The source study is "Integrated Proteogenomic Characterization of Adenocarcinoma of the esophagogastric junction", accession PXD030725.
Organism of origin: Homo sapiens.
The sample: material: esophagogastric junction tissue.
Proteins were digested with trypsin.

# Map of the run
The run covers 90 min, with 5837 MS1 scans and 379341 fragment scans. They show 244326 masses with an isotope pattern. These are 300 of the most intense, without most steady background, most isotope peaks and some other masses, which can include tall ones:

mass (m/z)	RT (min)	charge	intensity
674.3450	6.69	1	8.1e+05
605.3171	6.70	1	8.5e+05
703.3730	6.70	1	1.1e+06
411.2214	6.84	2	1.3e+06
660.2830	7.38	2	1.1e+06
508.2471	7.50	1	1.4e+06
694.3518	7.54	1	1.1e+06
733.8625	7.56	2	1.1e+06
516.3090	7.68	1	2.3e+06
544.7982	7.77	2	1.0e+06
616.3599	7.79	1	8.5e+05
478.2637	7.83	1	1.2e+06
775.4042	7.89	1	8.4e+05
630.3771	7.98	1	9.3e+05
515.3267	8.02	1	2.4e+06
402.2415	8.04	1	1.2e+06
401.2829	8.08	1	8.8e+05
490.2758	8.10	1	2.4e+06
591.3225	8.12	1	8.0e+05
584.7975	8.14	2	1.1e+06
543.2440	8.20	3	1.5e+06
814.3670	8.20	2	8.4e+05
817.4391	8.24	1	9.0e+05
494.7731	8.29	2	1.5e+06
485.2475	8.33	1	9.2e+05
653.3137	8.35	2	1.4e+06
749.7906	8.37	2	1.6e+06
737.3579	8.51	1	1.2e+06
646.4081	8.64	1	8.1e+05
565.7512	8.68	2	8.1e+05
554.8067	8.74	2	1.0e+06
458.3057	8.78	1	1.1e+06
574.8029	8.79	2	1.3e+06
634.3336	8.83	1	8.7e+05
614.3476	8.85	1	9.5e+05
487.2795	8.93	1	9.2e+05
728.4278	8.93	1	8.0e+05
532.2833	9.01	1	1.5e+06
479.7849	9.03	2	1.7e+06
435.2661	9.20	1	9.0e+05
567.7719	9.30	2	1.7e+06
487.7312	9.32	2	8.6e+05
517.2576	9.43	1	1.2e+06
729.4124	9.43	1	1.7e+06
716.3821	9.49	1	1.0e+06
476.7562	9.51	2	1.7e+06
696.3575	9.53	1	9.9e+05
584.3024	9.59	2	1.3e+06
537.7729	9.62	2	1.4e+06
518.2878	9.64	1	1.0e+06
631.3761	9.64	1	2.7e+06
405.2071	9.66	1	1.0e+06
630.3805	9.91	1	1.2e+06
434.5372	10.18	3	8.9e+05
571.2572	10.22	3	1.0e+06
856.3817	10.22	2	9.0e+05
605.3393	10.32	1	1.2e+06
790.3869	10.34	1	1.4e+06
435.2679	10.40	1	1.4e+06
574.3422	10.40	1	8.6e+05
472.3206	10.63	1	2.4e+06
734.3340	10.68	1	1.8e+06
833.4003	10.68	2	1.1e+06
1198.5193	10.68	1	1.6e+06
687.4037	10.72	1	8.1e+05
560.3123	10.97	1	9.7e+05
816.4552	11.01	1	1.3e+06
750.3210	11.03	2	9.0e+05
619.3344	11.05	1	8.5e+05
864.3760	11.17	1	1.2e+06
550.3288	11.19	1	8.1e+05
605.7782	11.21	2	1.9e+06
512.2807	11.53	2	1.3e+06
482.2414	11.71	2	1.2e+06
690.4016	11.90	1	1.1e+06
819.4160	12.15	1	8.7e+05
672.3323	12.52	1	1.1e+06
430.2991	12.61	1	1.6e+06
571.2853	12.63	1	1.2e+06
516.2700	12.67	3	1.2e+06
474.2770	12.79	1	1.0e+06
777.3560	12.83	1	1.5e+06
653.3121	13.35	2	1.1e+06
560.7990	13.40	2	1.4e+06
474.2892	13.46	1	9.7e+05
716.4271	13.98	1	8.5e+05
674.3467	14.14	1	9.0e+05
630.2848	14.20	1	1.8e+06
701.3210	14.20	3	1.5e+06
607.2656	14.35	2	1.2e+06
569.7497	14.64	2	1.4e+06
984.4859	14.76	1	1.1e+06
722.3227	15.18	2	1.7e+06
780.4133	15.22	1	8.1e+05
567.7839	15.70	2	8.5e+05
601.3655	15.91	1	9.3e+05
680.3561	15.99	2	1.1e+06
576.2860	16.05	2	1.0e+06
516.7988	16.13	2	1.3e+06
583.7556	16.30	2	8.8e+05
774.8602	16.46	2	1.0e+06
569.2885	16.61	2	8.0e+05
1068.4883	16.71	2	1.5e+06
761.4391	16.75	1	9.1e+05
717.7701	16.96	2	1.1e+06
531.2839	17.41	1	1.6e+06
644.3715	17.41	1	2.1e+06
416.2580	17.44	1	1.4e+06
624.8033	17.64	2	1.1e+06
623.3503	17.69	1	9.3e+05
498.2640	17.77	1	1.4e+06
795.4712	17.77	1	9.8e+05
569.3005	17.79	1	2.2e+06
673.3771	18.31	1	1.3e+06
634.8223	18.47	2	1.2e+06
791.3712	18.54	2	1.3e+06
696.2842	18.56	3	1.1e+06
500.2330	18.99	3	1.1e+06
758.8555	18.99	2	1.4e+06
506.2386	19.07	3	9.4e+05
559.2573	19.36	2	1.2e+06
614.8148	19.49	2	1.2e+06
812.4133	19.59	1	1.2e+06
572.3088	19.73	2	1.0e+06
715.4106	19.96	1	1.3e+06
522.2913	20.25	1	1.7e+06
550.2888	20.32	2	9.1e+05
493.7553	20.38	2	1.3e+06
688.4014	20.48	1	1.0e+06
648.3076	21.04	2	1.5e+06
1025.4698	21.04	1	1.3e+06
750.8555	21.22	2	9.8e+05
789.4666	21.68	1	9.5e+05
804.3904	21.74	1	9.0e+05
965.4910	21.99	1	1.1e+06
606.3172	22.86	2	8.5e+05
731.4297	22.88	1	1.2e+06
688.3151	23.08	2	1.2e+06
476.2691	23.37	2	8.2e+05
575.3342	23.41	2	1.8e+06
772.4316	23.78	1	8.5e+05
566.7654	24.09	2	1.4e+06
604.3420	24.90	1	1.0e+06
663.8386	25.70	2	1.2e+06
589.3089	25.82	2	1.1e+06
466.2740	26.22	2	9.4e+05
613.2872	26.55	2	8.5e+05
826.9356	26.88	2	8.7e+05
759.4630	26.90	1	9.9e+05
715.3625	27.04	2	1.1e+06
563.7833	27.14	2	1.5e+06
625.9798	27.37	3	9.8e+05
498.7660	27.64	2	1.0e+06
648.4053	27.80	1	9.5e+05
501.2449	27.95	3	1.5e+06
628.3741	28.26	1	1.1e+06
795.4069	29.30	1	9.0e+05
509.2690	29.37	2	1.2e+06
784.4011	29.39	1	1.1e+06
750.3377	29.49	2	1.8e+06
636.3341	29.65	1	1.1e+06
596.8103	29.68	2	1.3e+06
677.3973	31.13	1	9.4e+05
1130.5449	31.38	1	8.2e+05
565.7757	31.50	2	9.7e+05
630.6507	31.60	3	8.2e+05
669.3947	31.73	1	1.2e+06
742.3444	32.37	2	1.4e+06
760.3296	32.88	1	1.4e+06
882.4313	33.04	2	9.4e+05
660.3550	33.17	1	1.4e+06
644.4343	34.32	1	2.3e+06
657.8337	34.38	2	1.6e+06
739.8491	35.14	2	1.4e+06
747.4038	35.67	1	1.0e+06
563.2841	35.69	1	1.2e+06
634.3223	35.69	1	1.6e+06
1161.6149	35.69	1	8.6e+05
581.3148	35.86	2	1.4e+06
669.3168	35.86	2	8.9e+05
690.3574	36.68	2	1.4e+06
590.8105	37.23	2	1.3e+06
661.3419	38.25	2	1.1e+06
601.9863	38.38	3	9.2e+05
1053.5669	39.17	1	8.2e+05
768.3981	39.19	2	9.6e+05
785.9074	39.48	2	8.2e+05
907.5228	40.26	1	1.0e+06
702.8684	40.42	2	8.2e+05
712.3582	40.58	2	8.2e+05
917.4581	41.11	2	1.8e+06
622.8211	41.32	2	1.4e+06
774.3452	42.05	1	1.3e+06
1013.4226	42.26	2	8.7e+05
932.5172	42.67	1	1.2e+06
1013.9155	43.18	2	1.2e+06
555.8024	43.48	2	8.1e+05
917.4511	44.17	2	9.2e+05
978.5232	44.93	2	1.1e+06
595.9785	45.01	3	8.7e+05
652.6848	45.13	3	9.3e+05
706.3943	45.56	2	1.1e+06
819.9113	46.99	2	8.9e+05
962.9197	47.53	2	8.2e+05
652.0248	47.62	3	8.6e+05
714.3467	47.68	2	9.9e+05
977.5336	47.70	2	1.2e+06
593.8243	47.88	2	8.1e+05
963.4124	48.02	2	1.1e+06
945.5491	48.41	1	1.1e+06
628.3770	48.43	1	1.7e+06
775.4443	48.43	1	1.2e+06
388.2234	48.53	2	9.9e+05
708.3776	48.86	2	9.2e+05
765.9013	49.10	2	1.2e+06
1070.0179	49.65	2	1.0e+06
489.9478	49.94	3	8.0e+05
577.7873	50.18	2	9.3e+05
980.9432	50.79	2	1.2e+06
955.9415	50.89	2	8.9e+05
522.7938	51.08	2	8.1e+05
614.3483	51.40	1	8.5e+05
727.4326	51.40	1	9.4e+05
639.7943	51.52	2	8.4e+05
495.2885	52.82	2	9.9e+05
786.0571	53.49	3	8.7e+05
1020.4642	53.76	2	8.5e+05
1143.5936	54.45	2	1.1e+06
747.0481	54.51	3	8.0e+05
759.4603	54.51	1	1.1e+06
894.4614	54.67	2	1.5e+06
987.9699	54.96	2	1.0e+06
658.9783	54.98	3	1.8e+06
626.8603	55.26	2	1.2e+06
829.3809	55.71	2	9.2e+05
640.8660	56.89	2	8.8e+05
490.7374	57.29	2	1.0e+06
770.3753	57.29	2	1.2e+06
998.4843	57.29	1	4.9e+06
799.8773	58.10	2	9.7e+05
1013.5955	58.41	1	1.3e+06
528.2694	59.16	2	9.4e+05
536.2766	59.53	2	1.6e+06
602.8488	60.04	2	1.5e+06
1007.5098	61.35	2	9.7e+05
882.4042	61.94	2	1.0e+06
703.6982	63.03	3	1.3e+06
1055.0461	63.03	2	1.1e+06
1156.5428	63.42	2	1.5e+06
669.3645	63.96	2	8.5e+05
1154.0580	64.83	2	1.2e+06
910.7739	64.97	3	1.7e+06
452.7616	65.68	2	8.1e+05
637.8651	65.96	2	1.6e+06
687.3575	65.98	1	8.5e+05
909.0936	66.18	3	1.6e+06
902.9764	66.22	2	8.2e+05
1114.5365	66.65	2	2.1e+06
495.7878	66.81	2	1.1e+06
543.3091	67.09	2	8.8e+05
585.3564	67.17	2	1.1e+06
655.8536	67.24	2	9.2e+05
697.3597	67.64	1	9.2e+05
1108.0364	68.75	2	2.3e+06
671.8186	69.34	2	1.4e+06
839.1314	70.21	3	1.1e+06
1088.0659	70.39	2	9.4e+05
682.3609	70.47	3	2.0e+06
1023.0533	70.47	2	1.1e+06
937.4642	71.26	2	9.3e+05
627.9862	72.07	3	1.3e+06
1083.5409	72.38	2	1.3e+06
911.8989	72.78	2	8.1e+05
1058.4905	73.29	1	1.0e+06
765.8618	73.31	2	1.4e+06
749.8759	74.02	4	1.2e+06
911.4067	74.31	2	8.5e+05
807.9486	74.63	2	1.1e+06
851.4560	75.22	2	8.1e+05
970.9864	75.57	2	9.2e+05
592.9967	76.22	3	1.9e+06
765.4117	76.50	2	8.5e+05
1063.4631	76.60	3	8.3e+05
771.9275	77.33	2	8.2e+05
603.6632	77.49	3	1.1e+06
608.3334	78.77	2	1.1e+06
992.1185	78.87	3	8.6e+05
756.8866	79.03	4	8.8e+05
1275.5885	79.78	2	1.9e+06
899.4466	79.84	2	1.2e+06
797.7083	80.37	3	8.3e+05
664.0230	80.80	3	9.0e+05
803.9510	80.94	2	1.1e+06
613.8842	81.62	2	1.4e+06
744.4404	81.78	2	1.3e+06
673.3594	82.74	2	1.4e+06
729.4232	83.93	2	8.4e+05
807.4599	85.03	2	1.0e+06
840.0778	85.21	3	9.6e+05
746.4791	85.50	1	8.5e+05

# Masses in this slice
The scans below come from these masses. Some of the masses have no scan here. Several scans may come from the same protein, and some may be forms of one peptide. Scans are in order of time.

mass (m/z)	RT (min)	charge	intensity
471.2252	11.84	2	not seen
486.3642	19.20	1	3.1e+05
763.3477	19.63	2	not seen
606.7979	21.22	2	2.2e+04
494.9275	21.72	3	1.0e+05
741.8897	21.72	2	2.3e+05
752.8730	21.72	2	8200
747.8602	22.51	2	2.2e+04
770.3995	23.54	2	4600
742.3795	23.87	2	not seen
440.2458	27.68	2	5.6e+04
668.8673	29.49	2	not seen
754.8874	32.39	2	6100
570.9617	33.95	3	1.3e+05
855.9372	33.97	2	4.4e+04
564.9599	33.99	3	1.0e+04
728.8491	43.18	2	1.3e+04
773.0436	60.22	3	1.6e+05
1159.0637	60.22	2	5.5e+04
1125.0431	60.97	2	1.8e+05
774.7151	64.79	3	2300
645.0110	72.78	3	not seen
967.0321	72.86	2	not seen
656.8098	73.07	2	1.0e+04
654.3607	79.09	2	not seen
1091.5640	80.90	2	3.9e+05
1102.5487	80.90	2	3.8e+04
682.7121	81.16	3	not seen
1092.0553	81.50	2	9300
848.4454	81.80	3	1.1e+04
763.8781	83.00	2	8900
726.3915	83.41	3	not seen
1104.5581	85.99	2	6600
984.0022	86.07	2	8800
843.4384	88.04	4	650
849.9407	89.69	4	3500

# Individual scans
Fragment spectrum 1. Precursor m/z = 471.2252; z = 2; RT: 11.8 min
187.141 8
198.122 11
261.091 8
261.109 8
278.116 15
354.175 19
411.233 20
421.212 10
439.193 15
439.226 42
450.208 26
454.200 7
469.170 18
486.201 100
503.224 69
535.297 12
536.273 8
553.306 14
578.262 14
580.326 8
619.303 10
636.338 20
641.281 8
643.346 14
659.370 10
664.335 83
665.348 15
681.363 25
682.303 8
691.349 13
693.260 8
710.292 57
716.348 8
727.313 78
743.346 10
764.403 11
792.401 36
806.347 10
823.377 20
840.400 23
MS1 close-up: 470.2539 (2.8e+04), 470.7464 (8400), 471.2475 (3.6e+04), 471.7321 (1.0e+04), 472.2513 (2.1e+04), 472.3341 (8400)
Likeliest peptide: TLSHPQQM (99%)
From: Talin-1 (TLN1, Q9Y490)
Peak annotations: 187.141 [a2], 261.091 [y2-17], 278.116 [y2], 354.175 [internal PQQ], 411.233 [a4], 421.212 [b4-18], 439.226 [b4], 450.208 [internal SHPQ], 486.201 [y4-17], 503.224 [y4], 536.273 [b5], 636.338 [a6], 664.335 [b6], 710.292 [y6-17], 727.313 [y6], 764.403 [a7], 792.401 [b7], 823.377 [y7-17], 840.400 [y7]

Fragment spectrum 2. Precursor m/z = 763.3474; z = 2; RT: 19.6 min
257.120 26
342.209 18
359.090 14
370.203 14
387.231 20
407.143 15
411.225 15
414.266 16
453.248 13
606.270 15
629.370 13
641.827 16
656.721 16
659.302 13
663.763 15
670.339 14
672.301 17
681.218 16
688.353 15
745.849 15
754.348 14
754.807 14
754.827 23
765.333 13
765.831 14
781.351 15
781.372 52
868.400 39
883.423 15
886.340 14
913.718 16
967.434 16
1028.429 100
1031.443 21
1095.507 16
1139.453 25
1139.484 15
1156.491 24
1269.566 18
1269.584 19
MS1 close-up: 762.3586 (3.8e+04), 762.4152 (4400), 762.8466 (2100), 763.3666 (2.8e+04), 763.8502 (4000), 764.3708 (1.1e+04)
Likeliest peptide: [+57.0215]-AGALQC[+57.0215]SPSDAYTK (35%)
From: Talin-1 (TLN1, Q9Y490), if the peptide is right
Peak annotations: 257.120 [b3], 370.203 [b4], 411.225 [y3], 754.348 [precursor-18^2+], 754.827 [precursor-17^2+], 781.372 [y7], 868.400 [y8], 1028.429 [y9], 1139.453 [y10-17], 1156.491 [y10], 1269.584 [y11]

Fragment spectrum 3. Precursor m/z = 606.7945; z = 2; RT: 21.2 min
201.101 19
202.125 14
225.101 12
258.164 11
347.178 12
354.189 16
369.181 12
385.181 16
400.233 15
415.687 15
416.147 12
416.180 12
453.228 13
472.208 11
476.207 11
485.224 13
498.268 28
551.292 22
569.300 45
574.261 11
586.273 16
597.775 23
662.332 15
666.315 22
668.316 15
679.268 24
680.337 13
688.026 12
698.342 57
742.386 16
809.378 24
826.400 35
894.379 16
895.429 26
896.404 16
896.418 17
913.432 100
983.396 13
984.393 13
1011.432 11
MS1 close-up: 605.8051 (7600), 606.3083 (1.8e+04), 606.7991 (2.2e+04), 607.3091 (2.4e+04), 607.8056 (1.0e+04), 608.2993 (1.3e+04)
Likeliest peptide: EGISQEALHTQ (99%)
From: Talin-1 (TLN1, Q9Y490)
Peak annotations: 385.181 [y3], 498.268 [y4], 551.292 [y5-18], 569.300 [y5], 680.337 [y6-18], 698.342 [y6], 809.378 [y7-17], 826.400 [y7], 895.429 [y8-18], 896.404 [y8-17], 913.432 [y8]

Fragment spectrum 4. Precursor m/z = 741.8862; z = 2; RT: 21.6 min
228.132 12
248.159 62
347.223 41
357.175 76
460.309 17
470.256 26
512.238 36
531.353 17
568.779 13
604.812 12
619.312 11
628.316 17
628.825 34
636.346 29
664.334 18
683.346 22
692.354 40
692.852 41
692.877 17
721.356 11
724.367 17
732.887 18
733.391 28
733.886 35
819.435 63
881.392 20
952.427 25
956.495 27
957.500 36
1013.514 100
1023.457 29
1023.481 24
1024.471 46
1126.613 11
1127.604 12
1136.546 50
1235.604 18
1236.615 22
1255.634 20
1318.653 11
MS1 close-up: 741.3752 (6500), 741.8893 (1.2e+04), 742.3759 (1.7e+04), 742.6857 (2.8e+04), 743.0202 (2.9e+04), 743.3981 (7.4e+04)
Likeliest peptide: VQELGHGC[+57.0215]AALVTK (99%)
From: Talin-1 (TLN1, Q9Y490)
Peak annotations: 228.132 [b2], 248.159 [y2], 347.223 [y3], 357.175 [b3], 460.309 [y4], 470.256 [b4], 512.238 [b10^2+], 531.353 [y5], 568.779 [b11^2+], 619.312 [y12-18^2+], 628.316 [y12^2+], 636.346 [a6], 664.334 [b6], 683.346 [y13-18^2+], 692.354 [y13^2+], 692.852 [y13^2+ M+1], 721.356 [b7], 732.887 [precursor-18^2+], 733.391 [precursor-17^2+], 733.886 [precursor-17^2+ M+1], 819.435 [y8], 881.392 [b8], 952.427 [b9], 956.495 [y9], 1013.514 [y10], 1023.457 [b10], 1126.613 [y11], 1136.546 [b11], 1235.604 [b12], 1236.615 [b12 M+1], 1255.634 [y12], 1318.653 [b13-18]

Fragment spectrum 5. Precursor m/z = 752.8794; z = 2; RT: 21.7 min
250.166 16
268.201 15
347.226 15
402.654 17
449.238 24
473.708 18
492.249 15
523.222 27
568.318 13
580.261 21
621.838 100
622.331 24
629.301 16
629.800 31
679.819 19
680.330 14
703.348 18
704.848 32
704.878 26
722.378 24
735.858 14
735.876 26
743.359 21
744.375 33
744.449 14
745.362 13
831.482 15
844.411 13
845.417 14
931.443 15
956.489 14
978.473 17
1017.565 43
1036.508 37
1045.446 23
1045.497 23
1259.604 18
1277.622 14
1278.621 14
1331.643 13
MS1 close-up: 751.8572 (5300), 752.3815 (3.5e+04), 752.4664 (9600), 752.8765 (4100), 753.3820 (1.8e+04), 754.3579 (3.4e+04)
Compared with scan 4, this peptide measures about 21.99 Da heavier. Recurring here: that scan's y3 and y9. Moved by the same mass, divided by the ion's charge: that scan's b4 to 492.249, b7 to 743.359, b10 to 1045.446, b10^2+ to 523.222, y12 to 1277.622.
Likeliest peptide: VQELGHGC[+57.0215]AALVTK with a sodium ion in place of a proton (+21.982 Da) (unlocalised) (90%)
From: Talin-1 (TLN1, Q9Y490)
Peak annotations: 347.226 [y3], 492.249 [b4], 523.222 [b10^2+], 629.301 [b12^2+], 679.819 [b13^2+], 703.348 [y13^2+], 743.359 [b7], 744.375 [precursor-17^2+], 956.489 [y9], 1045.446 [b10], 1259.604 [y12-18], 1277.622 [y12], 1278.621 [y12 M+1]

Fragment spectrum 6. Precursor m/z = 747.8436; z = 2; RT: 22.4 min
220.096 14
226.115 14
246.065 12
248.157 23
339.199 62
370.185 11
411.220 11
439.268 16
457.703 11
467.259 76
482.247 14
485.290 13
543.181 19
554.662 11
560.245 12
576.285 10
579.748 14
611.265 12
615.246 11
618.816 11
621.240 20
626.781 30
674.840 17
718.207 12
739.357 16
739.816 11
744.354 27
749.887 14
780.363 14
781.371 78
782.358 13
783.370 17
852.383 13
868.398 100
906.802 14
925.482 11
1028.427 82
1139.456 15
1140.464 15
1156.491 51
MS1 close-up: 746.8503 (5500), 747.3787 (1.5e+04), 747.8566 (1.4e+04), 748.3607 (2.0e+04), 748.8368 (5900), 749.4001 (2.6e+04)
Likeliest peptide: [+26.0157]-AGALQC[+57.0215]SPSDAYTK (90%)
From: Talin-1 (TLN1, Q9Y490)
Peak annotations: 226.115 [b3], 248.157 [y2], 339.199 [b4], 411.220 [y3], 467.259 [b5], 626.781 [y11-17^2+], 781.371 [y7], 868.398 [y8], 1028.427 [y9], 1139.456 [y10-17], 1140.464 [y10-17 M+1], 1156.491 [y10]

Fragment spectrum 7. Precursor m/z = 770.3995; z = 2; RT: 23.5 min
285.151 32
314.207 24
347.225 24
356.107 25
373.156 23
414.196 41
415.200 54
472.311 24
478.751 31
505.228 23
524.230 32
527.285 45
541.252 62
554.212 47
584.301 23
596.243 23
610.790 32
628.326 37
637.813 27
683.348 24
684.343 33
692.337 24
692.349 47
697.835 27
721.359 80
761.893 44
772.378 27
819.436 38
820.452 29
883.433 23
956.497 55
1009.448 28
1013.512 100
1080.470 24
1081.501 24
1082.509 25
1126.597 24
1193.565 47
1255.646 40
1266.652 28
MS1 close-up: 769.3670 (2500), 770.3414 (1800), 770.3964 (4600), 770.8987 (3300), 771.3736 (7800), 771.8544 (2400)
Compared with scan 4, the neutral mass is about 57.03 Da heavier. Recurring here: that scan's y3, y8, y9, y10, y11, y12, y12^2+ and y13^2+. Shifted by that mass: that scan's b2 to 285.151, b3 to 414.196, b4 to 527.285, b6 to 721.359, b9 to 1009.448.
Likeliest peptide: [+57.0215]-VQELGHGC[+57.0215]AALVTK (90%)
From: Talin-1 (TLN1, Q9Y490)
Peak annotations: 285.151 [b2], 314.207 [internal LVT], 347.225 [y3], 414.196 [b3], 478.751 [y9^2+], 505.228 [b9^2+], 527.285 [b4], 584.301 [b5], 628.326 [y12^2+], 637.813 [b12-18^2+], 683.348 [y13-18^2+], 692.349 [y13^2+], 721.359 [b6], 761.893 [precursor-17^2+], 819.436 [y8], 956.497 [y9], 1009.448 [b9], 1013.512 [y10], 1080.470 [b10], 1126.597 [y11], 1193.565 [b11], 1255.646 [y12]

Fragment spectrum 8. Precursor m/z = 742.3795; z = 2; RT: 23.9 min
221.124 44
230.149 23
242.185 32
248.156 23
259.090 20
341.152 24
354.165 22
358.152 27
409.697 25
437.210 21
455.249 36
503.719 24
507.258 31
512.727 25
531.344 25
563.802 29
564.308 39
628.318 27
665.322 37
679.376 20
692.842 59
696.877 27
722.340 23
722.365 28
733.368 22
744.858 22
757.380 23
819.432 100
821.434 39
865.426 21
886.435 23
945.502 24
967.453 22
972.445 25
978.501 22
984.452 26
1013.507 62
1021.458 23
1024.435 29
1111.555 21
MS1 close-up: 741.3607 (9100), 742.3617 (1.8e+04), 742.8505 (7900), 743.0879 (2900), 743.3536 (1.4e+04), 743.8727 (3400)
Compared with scan 4, the neutral mass is about 0.99 Da heavier. The peaks in common include scan 4's y2, y5, y8, y10 and y12^2+. Moved by the same mass, divided by the ion's charge: scan 4's b6 to 665.322, b7 to 722.340, b10 to 1024.435, b10^2+ to 512.727, y13^2+ to 692.842.
Likeliest peptide: VQ[+0.9840]ELGHGC[+57.0215]AALVTK (99%)
From: Talin-1 (TLN1, Q9Y490)
Peak annotations: 230.149 [y2-18], 248.156 [y2], 259.090 [internal Q[+0.9840]E], 358.152 [b3], 437.210 [internal ELGH], 503.719 [b10-18^2+], 507.258 [y10^2+], 512.727 [b10^2+], 531.344 [y5], 563.802 [y11^2+], 564.308 [y11^2+ M+1], 628.318 [y12^2+], 665.322 [b6], 692.842 [y13^2+], 722.340 [b7], 733.368 [precursor-18^2+], 819.432 [y8], 1013.507 [y10], 1024.435 [b10]

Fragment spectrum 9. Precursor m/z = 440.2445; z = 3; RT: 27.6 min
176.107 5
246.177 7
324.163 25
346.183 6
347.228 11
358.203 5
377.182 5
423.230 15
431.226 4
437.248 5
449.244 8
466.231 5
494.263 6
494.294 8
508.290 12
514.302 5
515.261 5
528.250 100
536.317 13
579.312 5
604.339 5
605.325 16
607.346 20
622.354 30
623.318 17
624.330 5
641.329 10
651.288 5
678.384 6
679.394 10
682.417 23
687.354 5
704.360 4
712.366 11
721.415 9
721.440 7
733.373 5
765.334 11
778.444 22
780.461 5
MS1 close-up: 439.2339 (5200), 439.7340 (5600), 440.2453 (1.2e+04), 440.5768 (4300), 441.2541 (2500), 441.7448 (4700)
Likeliest peptide: VSHVLAALQ[-17.0265]AGNR (60%); else VSHVLAALQAGN[-17.0265]R (15%)
The fragments leave the site open.
From: Talin-1 (TLN1, Q9Y490), if the peptide is right
Peak annotations for the leading candidate: 324.163 [b3], 346.183 [y3], 423.230 [b4], 437.248 [internal SHVL], 528.250 [y5], 536.317 [b5], 607.346 [b6], 641.329 [y6], 678.384 [b7], 712.366 [y7]

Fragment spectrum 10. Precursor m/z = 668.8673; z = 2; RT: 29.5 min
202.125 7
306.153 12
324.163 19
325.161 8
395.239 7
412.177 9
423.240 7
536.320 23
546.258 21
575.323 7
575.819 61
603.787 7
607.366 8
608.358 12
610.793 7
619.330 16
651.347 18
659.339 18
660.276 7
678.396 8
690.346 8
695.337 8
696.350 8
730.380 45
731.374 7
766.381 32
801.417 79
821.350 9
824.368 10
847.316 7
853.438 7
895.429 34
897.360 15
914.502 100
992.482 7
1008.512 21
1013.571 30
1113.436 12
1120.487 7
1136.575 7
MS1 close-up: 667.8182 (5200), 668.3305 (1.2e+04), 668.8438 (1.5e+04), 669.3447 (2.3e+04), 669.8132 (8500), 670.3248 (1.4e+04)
Likeliest peptide: VSHVLAALQAGN[+0.9840]R (60%); else VSHVLAALQ[+0.9840]AGNR (35%)
The fragments leave the site open.
From: Talin-1 (TLN1, Q9Y490)
Peak annotations for the leading candidate: 306.153 [b3-18], 324.163 [b3], 395.239 [a4], 423.240 [b4], 536.320 [b5], 546.258 [y5], 575.819 [y11^2+], 607.366 [b6], 619.330 [y12^2+], 659.339 [y6], 678.396 [b7], 730.380 [y7], 801.417 [y8], 914.502 [y9], 1013.571 [y10]

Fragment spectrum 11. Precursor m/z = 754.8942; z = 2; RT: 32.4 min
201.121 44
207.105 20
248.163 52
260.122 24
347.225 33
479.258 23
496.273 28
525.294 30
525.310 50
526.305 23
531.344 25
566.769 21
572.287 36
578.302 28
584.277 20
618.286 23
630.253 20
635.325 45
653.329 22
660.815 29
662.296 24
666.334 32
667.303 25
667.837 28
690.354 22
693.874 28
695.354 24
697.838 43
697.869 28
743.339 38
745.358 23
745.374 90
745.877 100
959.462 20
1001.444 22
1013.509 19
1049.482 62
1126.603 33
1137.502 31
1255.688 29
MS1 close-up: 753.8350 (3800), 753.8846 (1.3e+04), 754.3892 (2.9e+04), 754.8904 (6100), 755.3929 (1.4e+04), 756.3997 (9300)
Against scan 4, the neutral mass is about 26.02 Da heavier. Recurring here: that scan's y2, y3, y5, y10 and y11. Shifted by that mass: scan 4's b4 to 496.273, b6 to 690.354, b10 to 1049.482.
Likeliest peptide: [+26.0157]-VQELGHGC[+57.0215]AALVTK (90%)
From: Talin-1 (TLN1, Q9Y490)
Peak annotations: 248.163 [y2], 347.225 [y3], 479.258 [b4-17], 496.273 [b4], 531.344 [y5], 690.354 [b6], 745.374 [y7-17], 745.877 [precursor-18^2+], 1013.509 [y10], 1049.482 [b10], 1126.603 [y11]

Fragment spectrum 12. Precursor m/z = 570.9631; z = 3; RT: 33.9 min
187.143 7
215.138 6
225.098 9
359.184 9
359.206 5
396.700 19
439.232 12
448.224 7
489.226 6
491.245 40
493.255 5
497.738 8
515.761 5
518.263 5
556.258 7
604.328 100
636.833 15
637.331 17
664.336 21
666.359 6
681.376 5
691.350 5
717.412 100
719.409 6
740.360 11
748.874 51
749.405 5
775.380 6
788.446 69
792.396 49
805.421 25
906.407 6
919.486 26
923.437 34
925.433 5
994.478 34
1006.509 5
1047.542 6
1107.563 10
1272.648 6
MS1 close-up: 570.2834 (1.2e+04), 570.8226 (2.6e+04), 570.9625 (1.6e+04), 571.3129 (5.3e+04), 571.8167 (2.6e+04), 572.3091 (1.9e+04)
Against scan 1, the neutral mass is about 769.43 Da heavier. Recurring here: scan 1's b4, b6 and b7. Moved by the same mass: scan 1's y2 to 1047.542 (y9 here), y4 to 1272.648 (y11 here).
Likeliest peptide: TLSHPQQMALLDQTK (99%)
From: Talin-1 (TLN1, Q9Y490)
Peak annotations: 187.143 [a2], 215.138 [b2], 225.098 [internal SH], 359.184 [y3-17], 359.206 [y6^2+], 396.700 [b7^2+], 439.232 [b4], 489.226 [b9-17^2+], 491.245 [y4], 497.738 [b9^2+], 515.761 [y9-17^2+], 518.263 [b5-18], 604.328 [y5], 636.833 [y11^2+], 637.331 [y11^2+ M+1], 664.336 [b6], 717.412 [y6], 740.360 [y13-17^2+], 748.874 [y13^2+], 775.380 [b7-17], 788.446 [y7], 792.396 [b7], 805.421 [y14^2+], 906.407 [b8-17], 919.486 [y8], 923.437 [b8], 994.478 [b9], 1047.542 [y9], 1107.563 [b10], 1272.648 [y11]

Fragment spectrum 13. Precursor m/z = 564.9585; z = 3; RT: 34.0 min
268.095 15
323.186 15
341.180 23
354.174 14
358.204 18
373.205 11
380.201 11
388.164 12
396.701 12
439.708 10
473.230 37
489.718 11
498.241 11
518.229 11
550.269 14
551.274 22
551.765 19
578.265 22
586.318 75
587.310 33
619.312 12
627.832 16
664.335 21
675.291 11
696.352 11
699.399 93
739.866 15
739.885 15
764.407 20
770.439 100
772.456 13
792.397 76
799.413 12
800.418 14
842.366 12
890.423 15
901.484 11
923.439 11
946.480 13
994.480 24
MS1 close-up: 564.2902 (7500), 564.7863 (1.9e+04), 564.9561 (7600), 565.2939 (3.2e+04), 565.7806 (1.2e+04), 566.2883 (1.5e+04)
Against scan 12, this peptide measures about 18.01 Da lighter. The peaks in common include scan 12's b6, b7, b7^2+, b8 and b9. Shifted by that mass: that scan's y4 to 473.230, y5 to 586.318, y6 to 699.399, y7 to 770.439, y8 to 901.484.
Likeliest peptide: TLSHPQQMALLDQT[-18.0106]K (85%)
From: Talin-1 (TLN1, Q9Y490)
Peak annotations: 341.180 [y3-17], 354.174 [internal PQQ], 358.204 [y3], 388.164 [internal QQM], 396.701 [b7^2+], 473.230 [y4], 586.318 [y5], 619.312 [y11-17^2+], 627.832 [y11^2+], 664.335 [b6], 696.352 [y12^2+], 699.399 [y6], 739.866 [y13^2+], 770.439 [y7], 792.397 [b7], 901.484 [y8], 923.439 [b8], 994.480 [b9]

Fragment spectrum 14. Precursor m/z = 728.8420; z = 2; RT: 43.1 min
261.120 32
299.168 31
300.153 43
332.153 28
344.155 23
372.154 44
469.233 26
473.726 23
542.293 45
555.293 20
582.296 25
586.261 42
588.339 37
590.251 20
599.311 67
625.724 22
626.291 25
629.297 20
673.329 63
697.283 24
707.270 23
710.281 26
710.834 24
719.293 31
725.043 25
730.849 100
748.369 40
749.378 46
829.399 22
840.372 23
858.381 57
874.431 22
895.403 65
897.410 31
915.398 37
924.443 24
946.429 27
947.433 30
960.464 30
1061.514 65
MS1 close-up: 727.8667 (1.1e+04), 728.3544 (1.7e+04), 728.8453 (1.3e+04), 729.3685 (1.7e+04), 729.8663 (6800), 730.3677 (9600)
Likeliest peptide: SNTSPEELGPLANQ (75%)
From: Talin-1 (TLN1, Q9Y490), if the peptide is right
Peak annotations: 261.120 [y2], 299.168 [internal LAN], 300.153 [internal ELG], 332.153 [y3], 372.154 [b4-18], 542.293 [y5], 582.296 [y6-17], 599.311 [y6], 840.372 [b8-18], 858.381 [b8], 897.410 [b9-18], 915.398 [b9]

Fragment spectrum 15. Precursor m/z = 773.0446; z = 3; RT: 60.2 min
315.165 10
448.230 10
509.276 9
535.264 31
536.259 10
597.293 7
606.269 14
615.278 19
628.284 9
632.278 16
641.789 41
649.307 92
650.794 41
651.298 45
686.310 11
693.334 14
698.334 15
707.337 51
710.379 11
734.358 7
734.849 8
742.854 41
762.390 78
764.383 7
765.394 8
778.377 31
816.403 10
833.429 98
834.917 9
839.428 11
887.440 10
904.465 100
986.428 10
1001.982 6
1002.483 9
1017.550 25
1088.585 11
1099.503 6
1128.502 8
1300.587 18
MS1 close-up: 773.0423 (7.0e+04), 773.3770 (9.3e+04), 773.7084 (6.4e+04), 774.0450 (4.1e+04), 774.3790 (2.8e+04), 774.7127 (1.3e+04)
Likeliest peptide: DKAPGQLEC[+57.0215]ETAIAALNSC[+57.0215]LR (99%)
From: Talin-1 (TLN1, Q9Y490)
Peak annotations: 315.165 [b3], 448.230 [y3], 509.276 [y9^2+], 535.264 [y4], 597.293 [b6], 606.269 [b11-18^2+], 615.278 [b11^2+], 632.278 [y5-17], 641.789 [b12-18^2+], 649.307 [y5], 650.794 [b12^2+], 651.298 [b12^2+ M+1], 698.334 [b13-18^2+], 707.337 [b13^2+], 710.379 [b7], 742.854 [b14^2+], 762.390 [y6], 778.377 [b15^2+], 816.403 [y7-17], 833.429 [y7], 834.917 [b16^2+], 839.428 [b8], 887.440 [y8-17], 904.465 [y8], 1001.982 [y18^2+], 1002.483 [y18^2+ M+1], 1017.550 [y9], 1088.585 [y10], 1128.502 [b10], 1300.587 [b12]

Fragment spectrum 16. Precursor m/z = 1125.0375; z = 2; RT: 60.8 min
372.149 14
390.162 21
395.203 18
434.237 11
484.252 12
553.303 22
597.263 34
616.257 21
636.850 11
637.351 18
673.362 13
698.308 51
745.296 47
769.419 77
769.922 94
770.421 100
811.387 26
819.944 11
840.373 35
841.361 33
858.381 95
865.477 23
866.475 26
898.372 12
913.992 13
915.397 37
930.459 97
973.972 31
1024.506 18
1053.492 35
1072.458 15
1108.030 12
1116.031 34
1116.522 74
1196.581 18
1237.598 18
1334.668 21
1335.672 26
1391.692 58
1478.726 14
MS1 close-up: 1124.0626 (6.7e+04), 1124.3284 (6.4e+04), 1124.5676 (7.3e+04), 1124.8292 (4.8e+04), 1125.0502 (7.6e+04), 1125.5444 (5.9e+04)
Likeliest peptide: SNTSPEELGPLANQLTSDYGR (99%)
From: Talin-1 (TLN1, Q9Y490)
Peak annotations: 372.149 [b4-18], 390.162 [b4], 395.203 [y3], 597.263 [y5], 616.257 [b6], 698.308 [y6], 745.296 [b7], 811.387 [y7], 840.373 [b8-18], 841.361 [b8-17], 858.381 [b8], 898.372 [b9-17], 915.397 [b9], 930.459 [y17^2+], 973.972 [y18^2+], 1024.506 [y19^2+], 1053.492 [y9], 1116.031 [precursor-18^2+], 1116.522 [precursor-17^2+], 1196.581 [b12], 1237.598 [y11], 1334.668 [y12], 1335.672 [y12 M+1], 1391.692 [y13]

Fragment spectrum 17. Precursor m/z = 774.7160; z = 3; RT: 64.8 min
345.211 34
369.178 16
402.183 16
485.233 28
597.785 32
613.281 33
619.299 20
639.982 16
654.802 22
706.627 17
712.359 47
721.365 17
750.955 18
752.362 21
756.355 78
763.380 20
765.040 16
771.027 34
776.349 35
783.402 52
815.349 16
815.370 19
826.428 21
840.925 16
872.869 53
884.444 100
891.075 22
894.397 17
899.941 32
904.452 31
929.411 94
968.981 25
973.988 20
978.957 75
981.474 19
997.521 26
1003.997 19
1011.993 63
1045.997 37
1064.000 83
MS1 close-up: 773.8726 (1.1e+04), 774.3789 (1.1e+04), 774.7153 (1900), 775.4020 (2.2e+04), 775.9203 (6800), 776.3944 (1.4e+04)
Likeliest peptide: EGISQEALHTQMLTAVQEISH (90%)
From: Talin-1 (TLN1, Q9Y490)
Peak annotations: 369.178 [b4-18], 485.233 [y4], 597.785 [b11^2+], 654.802 [b12-17^2+], 712.359 [y6], 783.402 [y7], 884.444 [y8], 904.452 [y16^2+], 997.521 [y9], 1011.993 [y18^2+]

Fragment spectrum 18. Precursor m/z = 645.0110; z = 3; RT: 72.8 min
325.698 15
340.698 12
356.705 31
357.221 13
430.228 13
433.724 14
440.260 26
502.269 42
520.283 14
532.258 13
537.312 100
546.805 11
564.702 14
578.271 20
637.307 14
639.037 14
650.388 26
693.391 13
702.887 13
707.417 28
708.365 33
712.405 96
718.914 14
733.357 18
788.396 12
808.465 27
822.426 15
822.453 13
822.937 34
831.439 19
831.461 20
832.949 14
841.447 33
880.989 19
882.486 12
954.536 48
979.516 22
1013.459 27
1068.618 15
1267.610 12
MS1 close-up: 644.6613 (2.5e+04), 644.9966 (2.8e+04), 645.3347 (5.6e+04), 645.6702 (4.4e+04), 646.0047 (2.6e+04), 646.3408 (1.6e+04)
Likeliest peptide: TAVQEISHLIEPLANAAR (90%)
From: Talin-1 (TLN1, Q9Y490)
Peak annotations: 356.705 [y7^2+], 433.724 [b8^2+], 502.269 [y5], 546.805 [b10^2+], 712.405 [y7], 822.453 [y15-18^2+], 822.937 [y15-17^2+], 831.461 [y15^2+], 841.447 [y8], 880.989 [y16^2+], 954.536 [y9], 979.516 [b9]

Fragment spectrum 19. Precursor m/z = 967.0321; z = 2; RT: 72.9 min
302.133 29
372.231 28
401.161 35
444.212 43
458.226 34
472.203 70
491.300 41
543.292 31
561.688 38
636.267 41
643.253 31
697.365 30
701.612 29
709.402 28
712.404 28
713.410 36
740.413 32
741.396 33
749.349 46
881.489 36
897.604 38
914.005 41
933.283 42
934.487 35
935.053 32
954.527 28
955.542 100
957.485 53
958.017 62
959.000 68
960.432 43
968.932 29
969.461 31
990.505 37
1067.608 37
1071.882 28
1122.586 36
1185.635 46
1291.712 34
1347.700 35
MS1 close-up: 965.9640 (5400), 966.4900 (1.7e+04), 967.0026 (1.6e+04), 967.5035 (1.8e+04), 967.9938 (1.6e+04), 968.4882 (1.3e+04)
Likeliest peptide: TAVQEISHLIEPLANAAR (50%)
From: Talin-1 (TLN1, Q9Y490), if the peptide is right
Peak annotations: 712.404 [y7], 954.527 [y9], 958.017 [precursor-18^2+], 1067.608 [y10], 1291.712 [y12]

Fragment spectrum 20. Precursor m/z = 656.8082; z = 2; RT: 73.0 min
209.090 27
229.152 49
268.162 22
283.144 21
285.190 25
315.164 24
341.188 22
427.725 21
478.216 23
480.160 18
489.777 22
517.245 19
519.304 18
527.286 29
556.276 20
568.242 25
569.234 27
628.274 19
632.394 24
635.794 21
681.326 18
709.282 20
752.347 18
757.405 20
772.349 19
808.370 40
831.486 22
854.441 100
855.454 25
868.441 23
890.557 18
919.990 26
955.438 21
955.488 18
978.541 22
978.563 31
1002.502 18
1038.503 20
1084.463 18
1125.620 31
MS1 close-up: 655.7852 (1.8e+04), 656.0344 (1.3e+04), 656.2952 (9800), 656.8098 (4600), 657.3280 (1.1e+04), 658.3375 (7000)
Likeliest peptide: VSQMAQYFEPL (99%)
From: Talin-1 (TLN1, Q9Y490)
Peak annotations: 229.152 [y2], 315.164 [b3], 517.245 [b5], 628.274 [b6-17], 808.370 [b7], 955.438 [b8], 1084.463 [b9]

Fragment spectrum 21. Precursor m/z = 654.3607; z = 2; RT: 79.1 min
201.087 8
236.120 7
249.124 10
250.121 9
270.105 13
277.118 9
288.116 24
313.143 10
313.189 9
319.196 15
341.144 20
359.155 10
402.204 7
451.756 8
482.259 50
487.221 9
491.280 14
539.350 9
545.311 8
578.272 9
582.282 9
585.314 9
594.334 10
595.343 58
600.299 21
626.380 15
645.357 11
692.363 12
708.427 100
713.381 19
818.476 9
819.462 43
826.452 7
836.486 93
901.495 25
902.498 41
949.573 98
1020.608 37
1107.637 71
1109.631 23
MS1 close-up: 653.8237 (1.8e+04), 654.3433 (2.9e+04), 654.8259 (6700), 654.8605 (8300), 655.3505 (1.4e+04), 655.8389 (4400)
Likeliest peptide: AESALQLLYTAK (99%)
From: Talin-1 (TLN1, Q9Y490)
Peak annotations: 201.087 [b2], 270.105 [b3-18], 288.116 [b3], 319.196 [y3], 341.144 [b4-18], 359.155 [b4], 482.259 [y4], 545.311 [y10-18^2+], 582.282 [b6-18], 595.343 [y5], 600.299 [b6], 645.357 [precursor-18^2+], 708.427 [y6], 713.381 [b7], 818.476 [y7-18], 819.462 [y7-17], 836.486 [y7], 949.573 [y8], 1020.608 [y9], 1107.637 [y10]

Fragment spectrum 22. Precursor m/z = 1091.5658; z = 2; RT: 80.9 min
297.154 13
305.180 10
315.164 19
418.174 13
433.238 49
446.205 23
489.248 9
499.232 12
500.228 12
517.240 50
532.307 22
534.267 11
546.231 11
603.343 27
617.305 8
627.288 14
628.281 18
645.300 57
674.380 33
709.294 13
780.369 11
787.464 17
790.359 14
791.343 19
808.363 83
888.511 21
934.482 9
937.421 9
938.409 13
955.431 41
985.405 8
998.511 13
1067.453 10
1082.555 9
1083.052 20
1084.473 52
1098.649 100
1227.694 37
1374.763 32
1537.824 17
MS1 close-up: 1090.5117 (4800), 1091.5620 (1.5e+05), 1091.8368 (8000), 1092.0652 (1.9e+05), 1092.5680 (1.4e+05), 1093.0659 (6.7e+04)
Relative to scan 20, the neutral mass is about 869.52 Da heavier. Recurring here: scan 20's b3, b5, b7, b8 and b9. Shifted by that mass: scan 20's y2 to 1098.649 (y12 here).
Likeliest peptide: VSQMAQYFEPLTLAAVGAASK (99%)
From: Talin-1 (TLN1, Q9Y490)
Peak annotations: 297.154 [b3-18], 305.180 [y3], 315.164 [b3], 418.174 [internal SQMA], 433.238 [y5], 446.205 [b4], 489.248 [a5], 499.232 [b5-18], 517.240 [b5], 532.307 [y6], 603.343 [y7], 617.305 [a6], 627.288 [b6-18], 645.300 [b6], 674.380 [y8], 780.369 [a7], 787.464 [y9], 790.359 [b7-18], 791.343 [b7-17], 808.363 [b7], 888.511 [y10], 934.482 [y18^2+], 937.421 [b8-18], 938.409 [b8-17], 955.431 [b8], 998.511 [y19^2+], 1067.453 [b9-17], 1082.555 [precursor-18^2+], 1083.052 [precursor-17^2+], 1084.473 [b9], 1098.649 [y12], 1227.694 [y13], 1374.763 [y14], 1537.824 [y15]

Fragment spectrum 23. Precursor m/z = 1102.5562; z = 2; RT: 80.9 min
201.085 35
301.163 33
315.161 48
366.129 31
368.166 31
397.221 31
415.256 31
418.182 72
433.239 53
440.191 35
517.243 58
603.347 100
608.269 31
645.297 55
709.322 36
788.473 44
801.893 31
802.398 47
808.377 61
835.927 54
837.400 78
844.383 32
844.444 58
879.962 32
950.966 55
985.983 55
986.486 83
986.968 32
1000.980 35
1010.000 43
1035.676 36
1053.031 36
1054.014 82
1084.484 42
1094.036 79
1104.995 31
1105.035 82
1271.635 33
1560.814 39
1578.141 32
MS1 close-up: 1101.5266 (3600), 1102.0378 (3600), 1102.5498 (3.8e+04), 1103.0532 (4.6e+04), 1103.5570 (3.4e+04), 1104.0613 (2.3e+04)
Likeliest peptide: VSQMAQYFEPLTLAAVGAASK with a sodium ion in place of a proton (+21.982 Da); the site is not settled (40%)
From: Talin-1 (TLN1, Q9Y490), if the peptide is right
Peak annotations: 315.161 [b3], 433.239 [y5], 517.243 [b5], 603.347 [y7], 645.297 [b6], 808.377 [b7], 835.927 [y16-17^2+], 844.444 [y16^2+], 879.962 [y17^2+], 1000.980 [y19-17^2+], 1053.031 [y20^2+], 1094.036 [precursor-17^2+]

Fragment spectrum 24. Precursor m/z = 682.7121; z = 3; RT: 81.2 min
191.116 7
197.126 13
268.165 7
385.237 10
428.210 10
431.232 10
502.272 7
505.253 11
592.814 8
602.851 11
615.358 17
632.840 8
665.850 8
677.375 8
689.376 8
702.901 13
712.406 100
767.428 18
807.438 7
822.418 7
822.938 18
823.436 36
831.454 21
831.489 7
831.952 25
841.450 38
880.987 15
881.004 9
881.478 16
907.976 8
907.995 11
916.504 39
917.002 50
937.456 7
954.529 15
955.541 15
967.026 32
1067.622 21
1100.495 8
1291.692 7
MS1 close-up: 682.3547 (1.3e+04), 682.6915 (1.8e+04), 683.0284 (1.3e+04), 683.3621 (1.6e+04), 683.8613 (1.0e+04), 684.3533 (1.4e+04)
Against scan 18, this peptide measures about 113.10 Da heavier. The peaks in common include scan 18's y5, y7, y8, y9, y15^2+ and y16^2+.
Likeliest peptide: LTAVQEISHLIEPLANAAR (99%)
From: Talin-1 (TLN1, Q9Y490)
Peak annotations: 197.126 [b2-18], 268.165 [b3-18], 385.237 [b4], 428.210 [internal AVQE], 431.232 [y4], 502.272 [y5], 602.851 [y11^2+], 615.358 [y6], 702.901 [y13^2+], 712.406 [y7], 767.428 [y14^2+], 822.938 [y15-17^2+], 823.436 [y8-18], 831.454 [y15^2+], 831.952 [y15^2+ M+1], 841.450 [y8], 880.987 [y16^2+], 907.995 [y17-17^2+], 916.504 [y17^2+], 917.002 [y17^2+ M+1], 954.529 [y9], 967.026 [y18^2+], 1067.622 [y10], 1291.692 [y12]

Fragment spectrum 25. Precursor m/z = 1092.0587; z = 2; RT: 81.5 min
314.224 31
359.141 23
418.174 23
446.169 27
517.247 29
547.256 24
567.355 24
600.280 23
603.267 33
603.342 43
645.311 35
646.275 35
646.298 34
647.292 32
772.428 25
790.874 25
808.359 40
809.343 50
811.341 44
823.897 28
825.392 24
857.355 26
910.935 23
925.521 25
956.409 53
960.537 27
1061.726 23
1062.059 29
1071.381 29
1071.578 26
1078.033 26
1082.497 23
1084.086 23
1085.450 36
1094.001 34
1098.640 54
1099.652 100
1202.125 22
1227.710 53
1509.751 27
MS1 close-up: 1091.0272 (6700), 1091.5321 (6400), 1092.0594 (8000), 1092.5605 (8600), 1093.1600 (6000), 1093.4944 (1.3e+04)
Compared with scan 22, this peptide measures about 0.99 Da heavier. Recurring here: that scan's b5, y7 and y12. Shifted by that mass: scan 22's b6 to 646.275, b7 to 809.343, b8 to 956.409, b9 to 1085.450.
Likeliest peptide: VSQMAQ[+0.9840]YFEPLTLAAVGAASK (55%); else VSQ[+0.9840]MAQYFEPLTLAAVGAASK (25%)
The fragments leave the site open.
From: Talin-1 (TLN1, Q9Y490), if the peptide is right
Peak annotations for the leading candidate: 418.174 [internal SQMA], 517.247 [b5], 603.342 [y7], 646.275 [b6], 809.343 [b7], 956.409 [b8], 1085.450 [b9], 1098.640 [y12]

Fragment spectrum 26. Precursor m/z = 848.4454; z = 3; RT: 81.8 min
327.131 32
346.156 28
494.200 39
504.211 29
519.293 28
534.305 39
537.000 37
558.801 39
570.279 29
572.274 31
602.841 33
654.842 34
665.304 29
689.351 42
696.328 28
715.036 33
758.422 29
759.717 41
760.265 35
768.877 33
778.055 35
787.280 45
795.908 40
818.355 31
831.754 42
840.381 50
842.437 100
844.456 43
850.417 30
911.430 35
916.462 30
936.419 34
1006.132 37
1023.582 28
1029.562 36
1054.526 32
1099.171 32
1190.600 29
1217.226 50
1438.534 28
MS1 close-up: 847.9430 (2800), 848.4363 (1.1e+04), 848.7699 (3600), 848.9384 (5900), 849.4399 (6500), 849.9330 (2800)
Likeliest peptide: HTQMLTAVQEISHLIEPLANAAR (25%)
From: Talin-1 (TLN1, Q9Y490), if the peptide is right
Peak annotations: 534.305 [y10^2+], 570.279 [b10^2+], 602.841 [y11^2+], 758.422 [y14-18^2+], 842.437 [precursor-18^3+], 916.462 [b16^2+], 1023.582 [y19^2+]

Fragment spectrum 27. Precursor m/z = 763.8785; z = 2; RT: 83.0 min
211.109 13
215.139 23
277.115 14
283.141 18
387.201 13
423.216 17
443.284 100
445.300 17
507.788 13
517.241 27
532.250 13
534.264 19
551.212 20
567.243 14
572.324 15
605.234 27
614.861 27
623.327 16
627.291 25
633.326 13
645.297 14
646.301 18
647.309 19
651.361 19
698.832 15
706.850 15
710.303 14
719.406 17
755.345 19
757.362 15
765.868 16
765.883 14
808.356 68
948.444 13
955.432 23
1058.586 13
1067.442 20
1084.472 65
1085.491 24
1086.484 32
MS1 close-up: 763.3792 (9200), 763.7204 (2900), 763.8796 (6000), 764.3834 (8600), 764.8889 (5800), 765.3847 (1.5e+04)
Against scan 20, this peptide measures about 214.14 Da heavier. The peaks in common include scan 20's b5, b7, b8 and b9. Shifted by that mass: scan 20's y2 to 443.284 (y4 here).
Likeliest peptide: VSQMAQYFEPLTL (90%)
From: Talin-1 (TLN1, Q9Y490)
Peak annotations: 215.139 [y2-18], 277.115 [internal FE], 443.284 [y4], 517.241 [b5], 572.324 [y5], 627.291 [b6-18], 645.297 [b6], 719.406 [y6], 808.356 [b7], 955.432 [b8], 1067.442 [b9-17], 1084.472 [b9]

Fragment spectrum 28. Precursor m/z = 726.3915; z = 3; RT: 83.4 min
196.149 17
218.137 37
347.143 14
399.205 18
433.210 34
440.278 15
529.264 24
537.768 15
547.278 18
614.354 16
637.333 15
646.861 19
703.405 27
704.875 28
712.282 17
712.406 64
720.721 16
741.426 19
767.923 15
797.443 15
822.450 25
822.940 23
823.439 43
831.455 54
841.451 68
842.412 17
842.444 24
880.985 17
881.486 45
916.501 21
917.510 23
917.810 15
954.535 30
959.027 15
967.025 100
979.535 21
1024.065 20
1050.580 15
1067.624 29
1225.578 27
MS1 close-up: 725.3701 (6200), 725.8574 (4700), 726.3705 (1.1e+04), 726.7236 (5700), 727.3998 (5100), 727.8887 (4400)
Compared with scan 24, the neutral mass is about 131.04 Da heavier. Shared peaks include that scan's y7, y8, y9, y10, y15^2+, y16^2+, y17^2+ and y18^2+.
Likeliest peptide: MLTAVQEISHLIEPLANAAR (90%)
From: Talin-1 (TLN1, Q9Y490)
Peak annotations: 399.205 [b4-18], 547.278 [b10-17^2+], 712.406 [y7], 720.721 [precursor-17^3+], 822.450 [y15-18^2+], 822.940 [y15-17^2+], 823.439 [y8-18], 831.455 [y15^2+], 841.451 [y8], 880.985 [y16^2+], 916.501 [y17^2+], 954.535 [y9], 967.025 [y18^2+], 1050.580 [y10-17], 1067.624 [y10]

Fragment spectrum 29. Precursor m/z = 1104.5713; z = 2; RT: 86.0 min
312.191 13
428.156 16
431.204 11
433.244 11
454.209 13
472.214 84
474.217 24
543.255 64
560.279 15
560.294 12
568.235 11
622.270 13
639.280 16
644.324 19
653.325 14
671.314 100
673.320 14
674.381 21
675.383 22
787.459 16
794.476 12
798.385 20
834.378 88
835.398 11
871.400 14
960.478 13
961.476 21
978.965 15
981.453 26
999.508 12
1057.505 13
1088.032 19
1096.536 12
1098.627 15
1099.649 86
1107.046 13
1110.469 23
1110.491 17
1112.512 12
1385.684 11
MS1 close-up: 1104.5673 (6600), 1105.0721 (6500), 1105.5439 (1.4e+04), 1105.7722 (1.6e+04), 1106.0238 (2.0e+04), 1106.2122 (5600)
Likeliest peptide: [+26.0157]-VSQMAQYFEPLTLAAVGAASK (40%)
From: Talin-1 (TLN1, Q9Y490), if the peptide is right
Peak annotations: 312.191 [internal PLT], 433.244 [y5], 454.209 [b4-18], 472.214 [b4], 543.255 [b5], 568.235 [internal QYFE], 671.314 [b6], 674.381 [y8], 787.459 [y9], 834.378 [b7], 981.453 [b8], 1110.491 [b9]

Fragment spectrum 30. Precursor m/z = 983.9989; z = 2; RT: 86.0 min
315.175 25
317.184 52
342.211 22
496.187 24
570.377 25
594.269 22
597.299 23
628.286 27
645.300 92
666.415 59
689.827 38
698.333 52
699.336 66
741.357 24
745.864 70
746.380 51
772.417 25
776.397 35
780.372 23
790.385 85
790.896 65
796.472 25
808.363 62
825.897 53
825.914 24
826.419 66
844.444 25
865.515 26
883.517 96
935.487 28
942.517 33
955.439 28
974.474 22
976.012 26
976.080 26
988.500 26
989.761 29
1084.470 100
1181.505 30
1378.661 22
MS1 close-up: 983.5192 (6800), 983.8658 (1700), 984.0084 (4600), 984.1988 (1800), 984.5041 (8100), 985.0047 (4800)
Compared with scan 22, the neutral mass is about 215.13 Da lighter. Recurring here: that scan's b6, b7, b8 and b9. Moved by the same mass: that scan's y12 to 883.517 (y10 here).
Likeliest peptide: VSQMAQYFEPLTLAAVGAA (90%)
From: Talin-1 (TLN1, Q9Y490)
Peak annotations: 317.184 [y4], 628.286 [b6-17], 645.300 [b6], 780.372 [a7], 808.363 [b7], 865.515 [y10-18], 883.517 [y10], 955.439 [b8], 1084.470 [b9], 1378.661 [b12-17]

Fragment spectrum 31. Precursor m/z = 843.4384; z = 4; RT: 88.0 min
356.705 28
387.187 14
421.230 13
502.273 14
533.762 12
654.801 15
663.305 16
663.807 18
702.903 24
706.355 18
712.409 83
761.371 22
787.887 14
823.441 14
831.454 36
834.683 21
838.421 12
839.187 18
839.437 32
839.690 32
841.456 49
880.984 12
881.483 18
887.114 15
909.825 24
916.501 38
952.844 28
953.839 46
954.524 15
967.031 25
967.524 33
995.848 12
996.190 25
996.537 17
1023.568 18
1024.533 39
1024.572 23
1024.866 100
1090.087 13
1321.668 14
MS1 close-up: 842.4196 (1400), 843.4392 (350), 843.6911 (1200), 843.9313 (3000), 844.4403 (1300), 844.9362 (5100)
Compared with scan 28, this peptide measures about 1193.57 Da heavier. Shared peaks include that scan's y7, y8, y9, y15^2+, y16^2+, y17^2+ and y18^2+.
Likeliest peptide: EGISQEALHTQMLTAVQEISHLIEPLANAAR (99%)
From: Talin-1 (TLN1, Q9Y490)
Peak annotations: 356.705 [y7^2+], 387.187 [b4], 421.230 [y8^2+], 502.273 [y5], 533.762 [b10^2+], 654.801 [b12-17^2+], 663.305 [b12^2+], 663.807 [b12^2+ M+1], 702.903 [y13^2+], 712.409 [y7], 761.371 [b14-18^2+], 823.441 [y8-18], 831.454 [y15^2+], 839.187 [precursor-17^4+], 839.437 [precursor-17^4+ M+1], 839.690 [precursor-17^4+ M+2], 841.456 [y8], 880.984 [y16^2+], 881.483 [y16^2+ M+1], 887.114 [b24^3+], 909.825 [y25^3+], 916.501 [y17^2+], 952.844 [y26^3+], 954.524 [y9], 967.031 [y18^2+], 1023.568 [y19^2+], 1024.533 [y28^3+], 1024.866 [y28^3+ M+1], 1321.668 [b24-17^2+]

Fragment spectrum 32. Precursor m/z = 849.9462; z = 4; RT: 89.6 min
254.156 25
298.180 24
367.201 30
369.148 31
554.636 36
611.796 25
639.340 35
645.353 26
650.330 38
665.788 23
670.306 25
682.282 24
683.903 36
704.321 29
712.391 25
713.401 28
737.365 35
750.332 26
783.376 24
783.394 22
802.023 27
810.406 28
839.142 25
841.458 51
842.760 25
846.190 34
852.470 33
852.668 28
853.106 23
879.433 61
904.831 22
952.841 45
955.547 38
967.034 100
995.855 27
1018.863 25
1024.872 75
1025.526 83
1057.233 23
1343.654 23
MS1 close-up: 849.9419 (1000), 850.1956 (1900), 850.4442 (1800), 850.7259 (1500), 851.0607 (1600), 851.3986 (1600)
Likeliest peptide: not identified

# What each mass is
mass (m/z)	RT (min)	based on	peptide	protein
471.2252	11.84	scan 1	TLSHPQQM	TLN1
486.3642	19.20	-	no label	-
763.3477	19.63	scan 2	[+57.0215]-AGALQC[+57.0215]SPSDAYTK (only a guess)	TLN1, if the peptide is right
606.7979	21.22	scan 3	EGISQEALHTQ	TLN1
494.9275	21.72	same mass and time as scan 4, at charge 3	VQELGHGC[+57.0215]AALVTK	TLN1
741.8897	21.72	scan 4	VQELGHGC[+57.0215]AALVTK	TLN1
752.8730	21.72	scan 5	VQELGHGC[+57.0215]AALVTK, carrying a sodium ion in place of a proton (+21.982 Da) at an undetermined site	TLN1
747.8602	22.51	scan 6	[+26.0157]-AGALQC[+57.0215]SPSDAYTK	TLN1
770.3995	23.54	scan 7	[+57.0215]-VQELGHGC[+57.0215]AALVTK	TLN1
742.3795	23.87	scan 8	VQ[+0.9840]ELGHGC[+57.0215]AALVTK	TLN1
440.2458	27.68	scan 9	VSHVLAALQ[-17.0265]AGNR (uncertain)	TLN1, if the peptide is right
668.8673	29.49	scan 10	VSHVLAALQAGN[+0.9840]R (site uncertain)	TLN1
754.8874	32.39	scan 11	[+26.0157]-VQELGHGC[+57.0215]AALVTK	TLN1
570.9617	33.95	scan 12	TLSHPQQMALLDQTK	TLN1
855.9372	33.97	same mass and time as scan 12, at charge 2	TLSHPQQMALLDQTK	TLN1
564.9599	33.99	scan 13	TLSHPQQMALLDQT[-18.0106]K	TLN1
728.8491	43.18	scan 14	SNTSPEELGPLANQ (uncertain)	TLN1, if the peptide is right
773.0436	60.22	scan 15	DKAPGQLEC[+57.0215]ETAIAALNSC[+57.0215]LR	TLN1
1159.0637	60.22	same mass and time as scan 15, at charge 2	DKAPGQLEC[+57.0215]ETAIAALNSC[+57.0215]LR	TLN1
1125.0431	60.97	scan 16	SNTSPEELGPLANQLTSDYGR	TLN1
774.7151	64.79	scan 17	EGISQEALHTQMLTAVQEISH	TLN1
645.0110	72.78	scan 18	TAVQEISHLIEPLANAAR	TLN1
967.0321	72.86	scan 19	TAVQEISHLIEPLANAAR (uncertain)	TLN1, if the peptide is right
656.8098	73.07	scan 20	VSQMAQYFEPL	TLN1
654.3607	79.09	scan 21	AESALQLLYTAK	TLN1
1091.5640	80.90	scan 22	VSQMAQYFEPLTLAAVGAASK	TLN1
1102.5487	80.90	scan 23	VSQMAQYFEPLTLAAVGAASK with a sodium ion in place of a proton (+21.982 Da); the site is not settled (only a guess)	TLN1, if the peptide is right
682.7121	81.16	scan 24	LTAVQEISHLIEPLANAAR	TLN1
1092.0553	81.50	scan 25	VSQMAQ[+0.9840]YFEPLTLAAVGAASK (uncertain)	TLN1, if the peptide is right
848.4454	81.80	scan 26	HTQMLTAVQEISHLIEPLANAAR (only a guess)	TLN1, if the peptide is right
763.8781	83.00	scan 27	VSQMAQYFEPLTL	TLN1
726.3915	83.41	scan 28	MLTAVQEISHLIEPLANAAR	TLN1
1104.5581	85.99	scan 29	[+26.0157]-VSQMAQYFEPLTLAAVGAASK (only a guess)	TLN1, if the peptide is right
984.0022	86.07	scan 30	VSQMAQYFEPLTLAAVGAA	TLN1
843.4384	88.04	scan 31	EGISQEALHTQMLTAVQEISHLIEPLANAAR	TLN1
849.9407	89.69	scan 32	no label	-

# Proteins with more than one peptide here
- Scans 1, 3, 4, 5, 6, 7, 8, 10, 11, 12, 13, 15, 16, 17, 18, 20, 21, 22, 24, 27, 28, 30 and 31: 18 peptides of Talin-1 (TLN1, Q9Y490). These scans cover residues 1653-1673, 1691-1721, 1731-1766, 1769-1780, 1875-1895, 1920-1947 and 1961-1973 of its 2541 residues. Scans 2, 9, 14, 19, 23, 25, 26 and 29 may belong here too.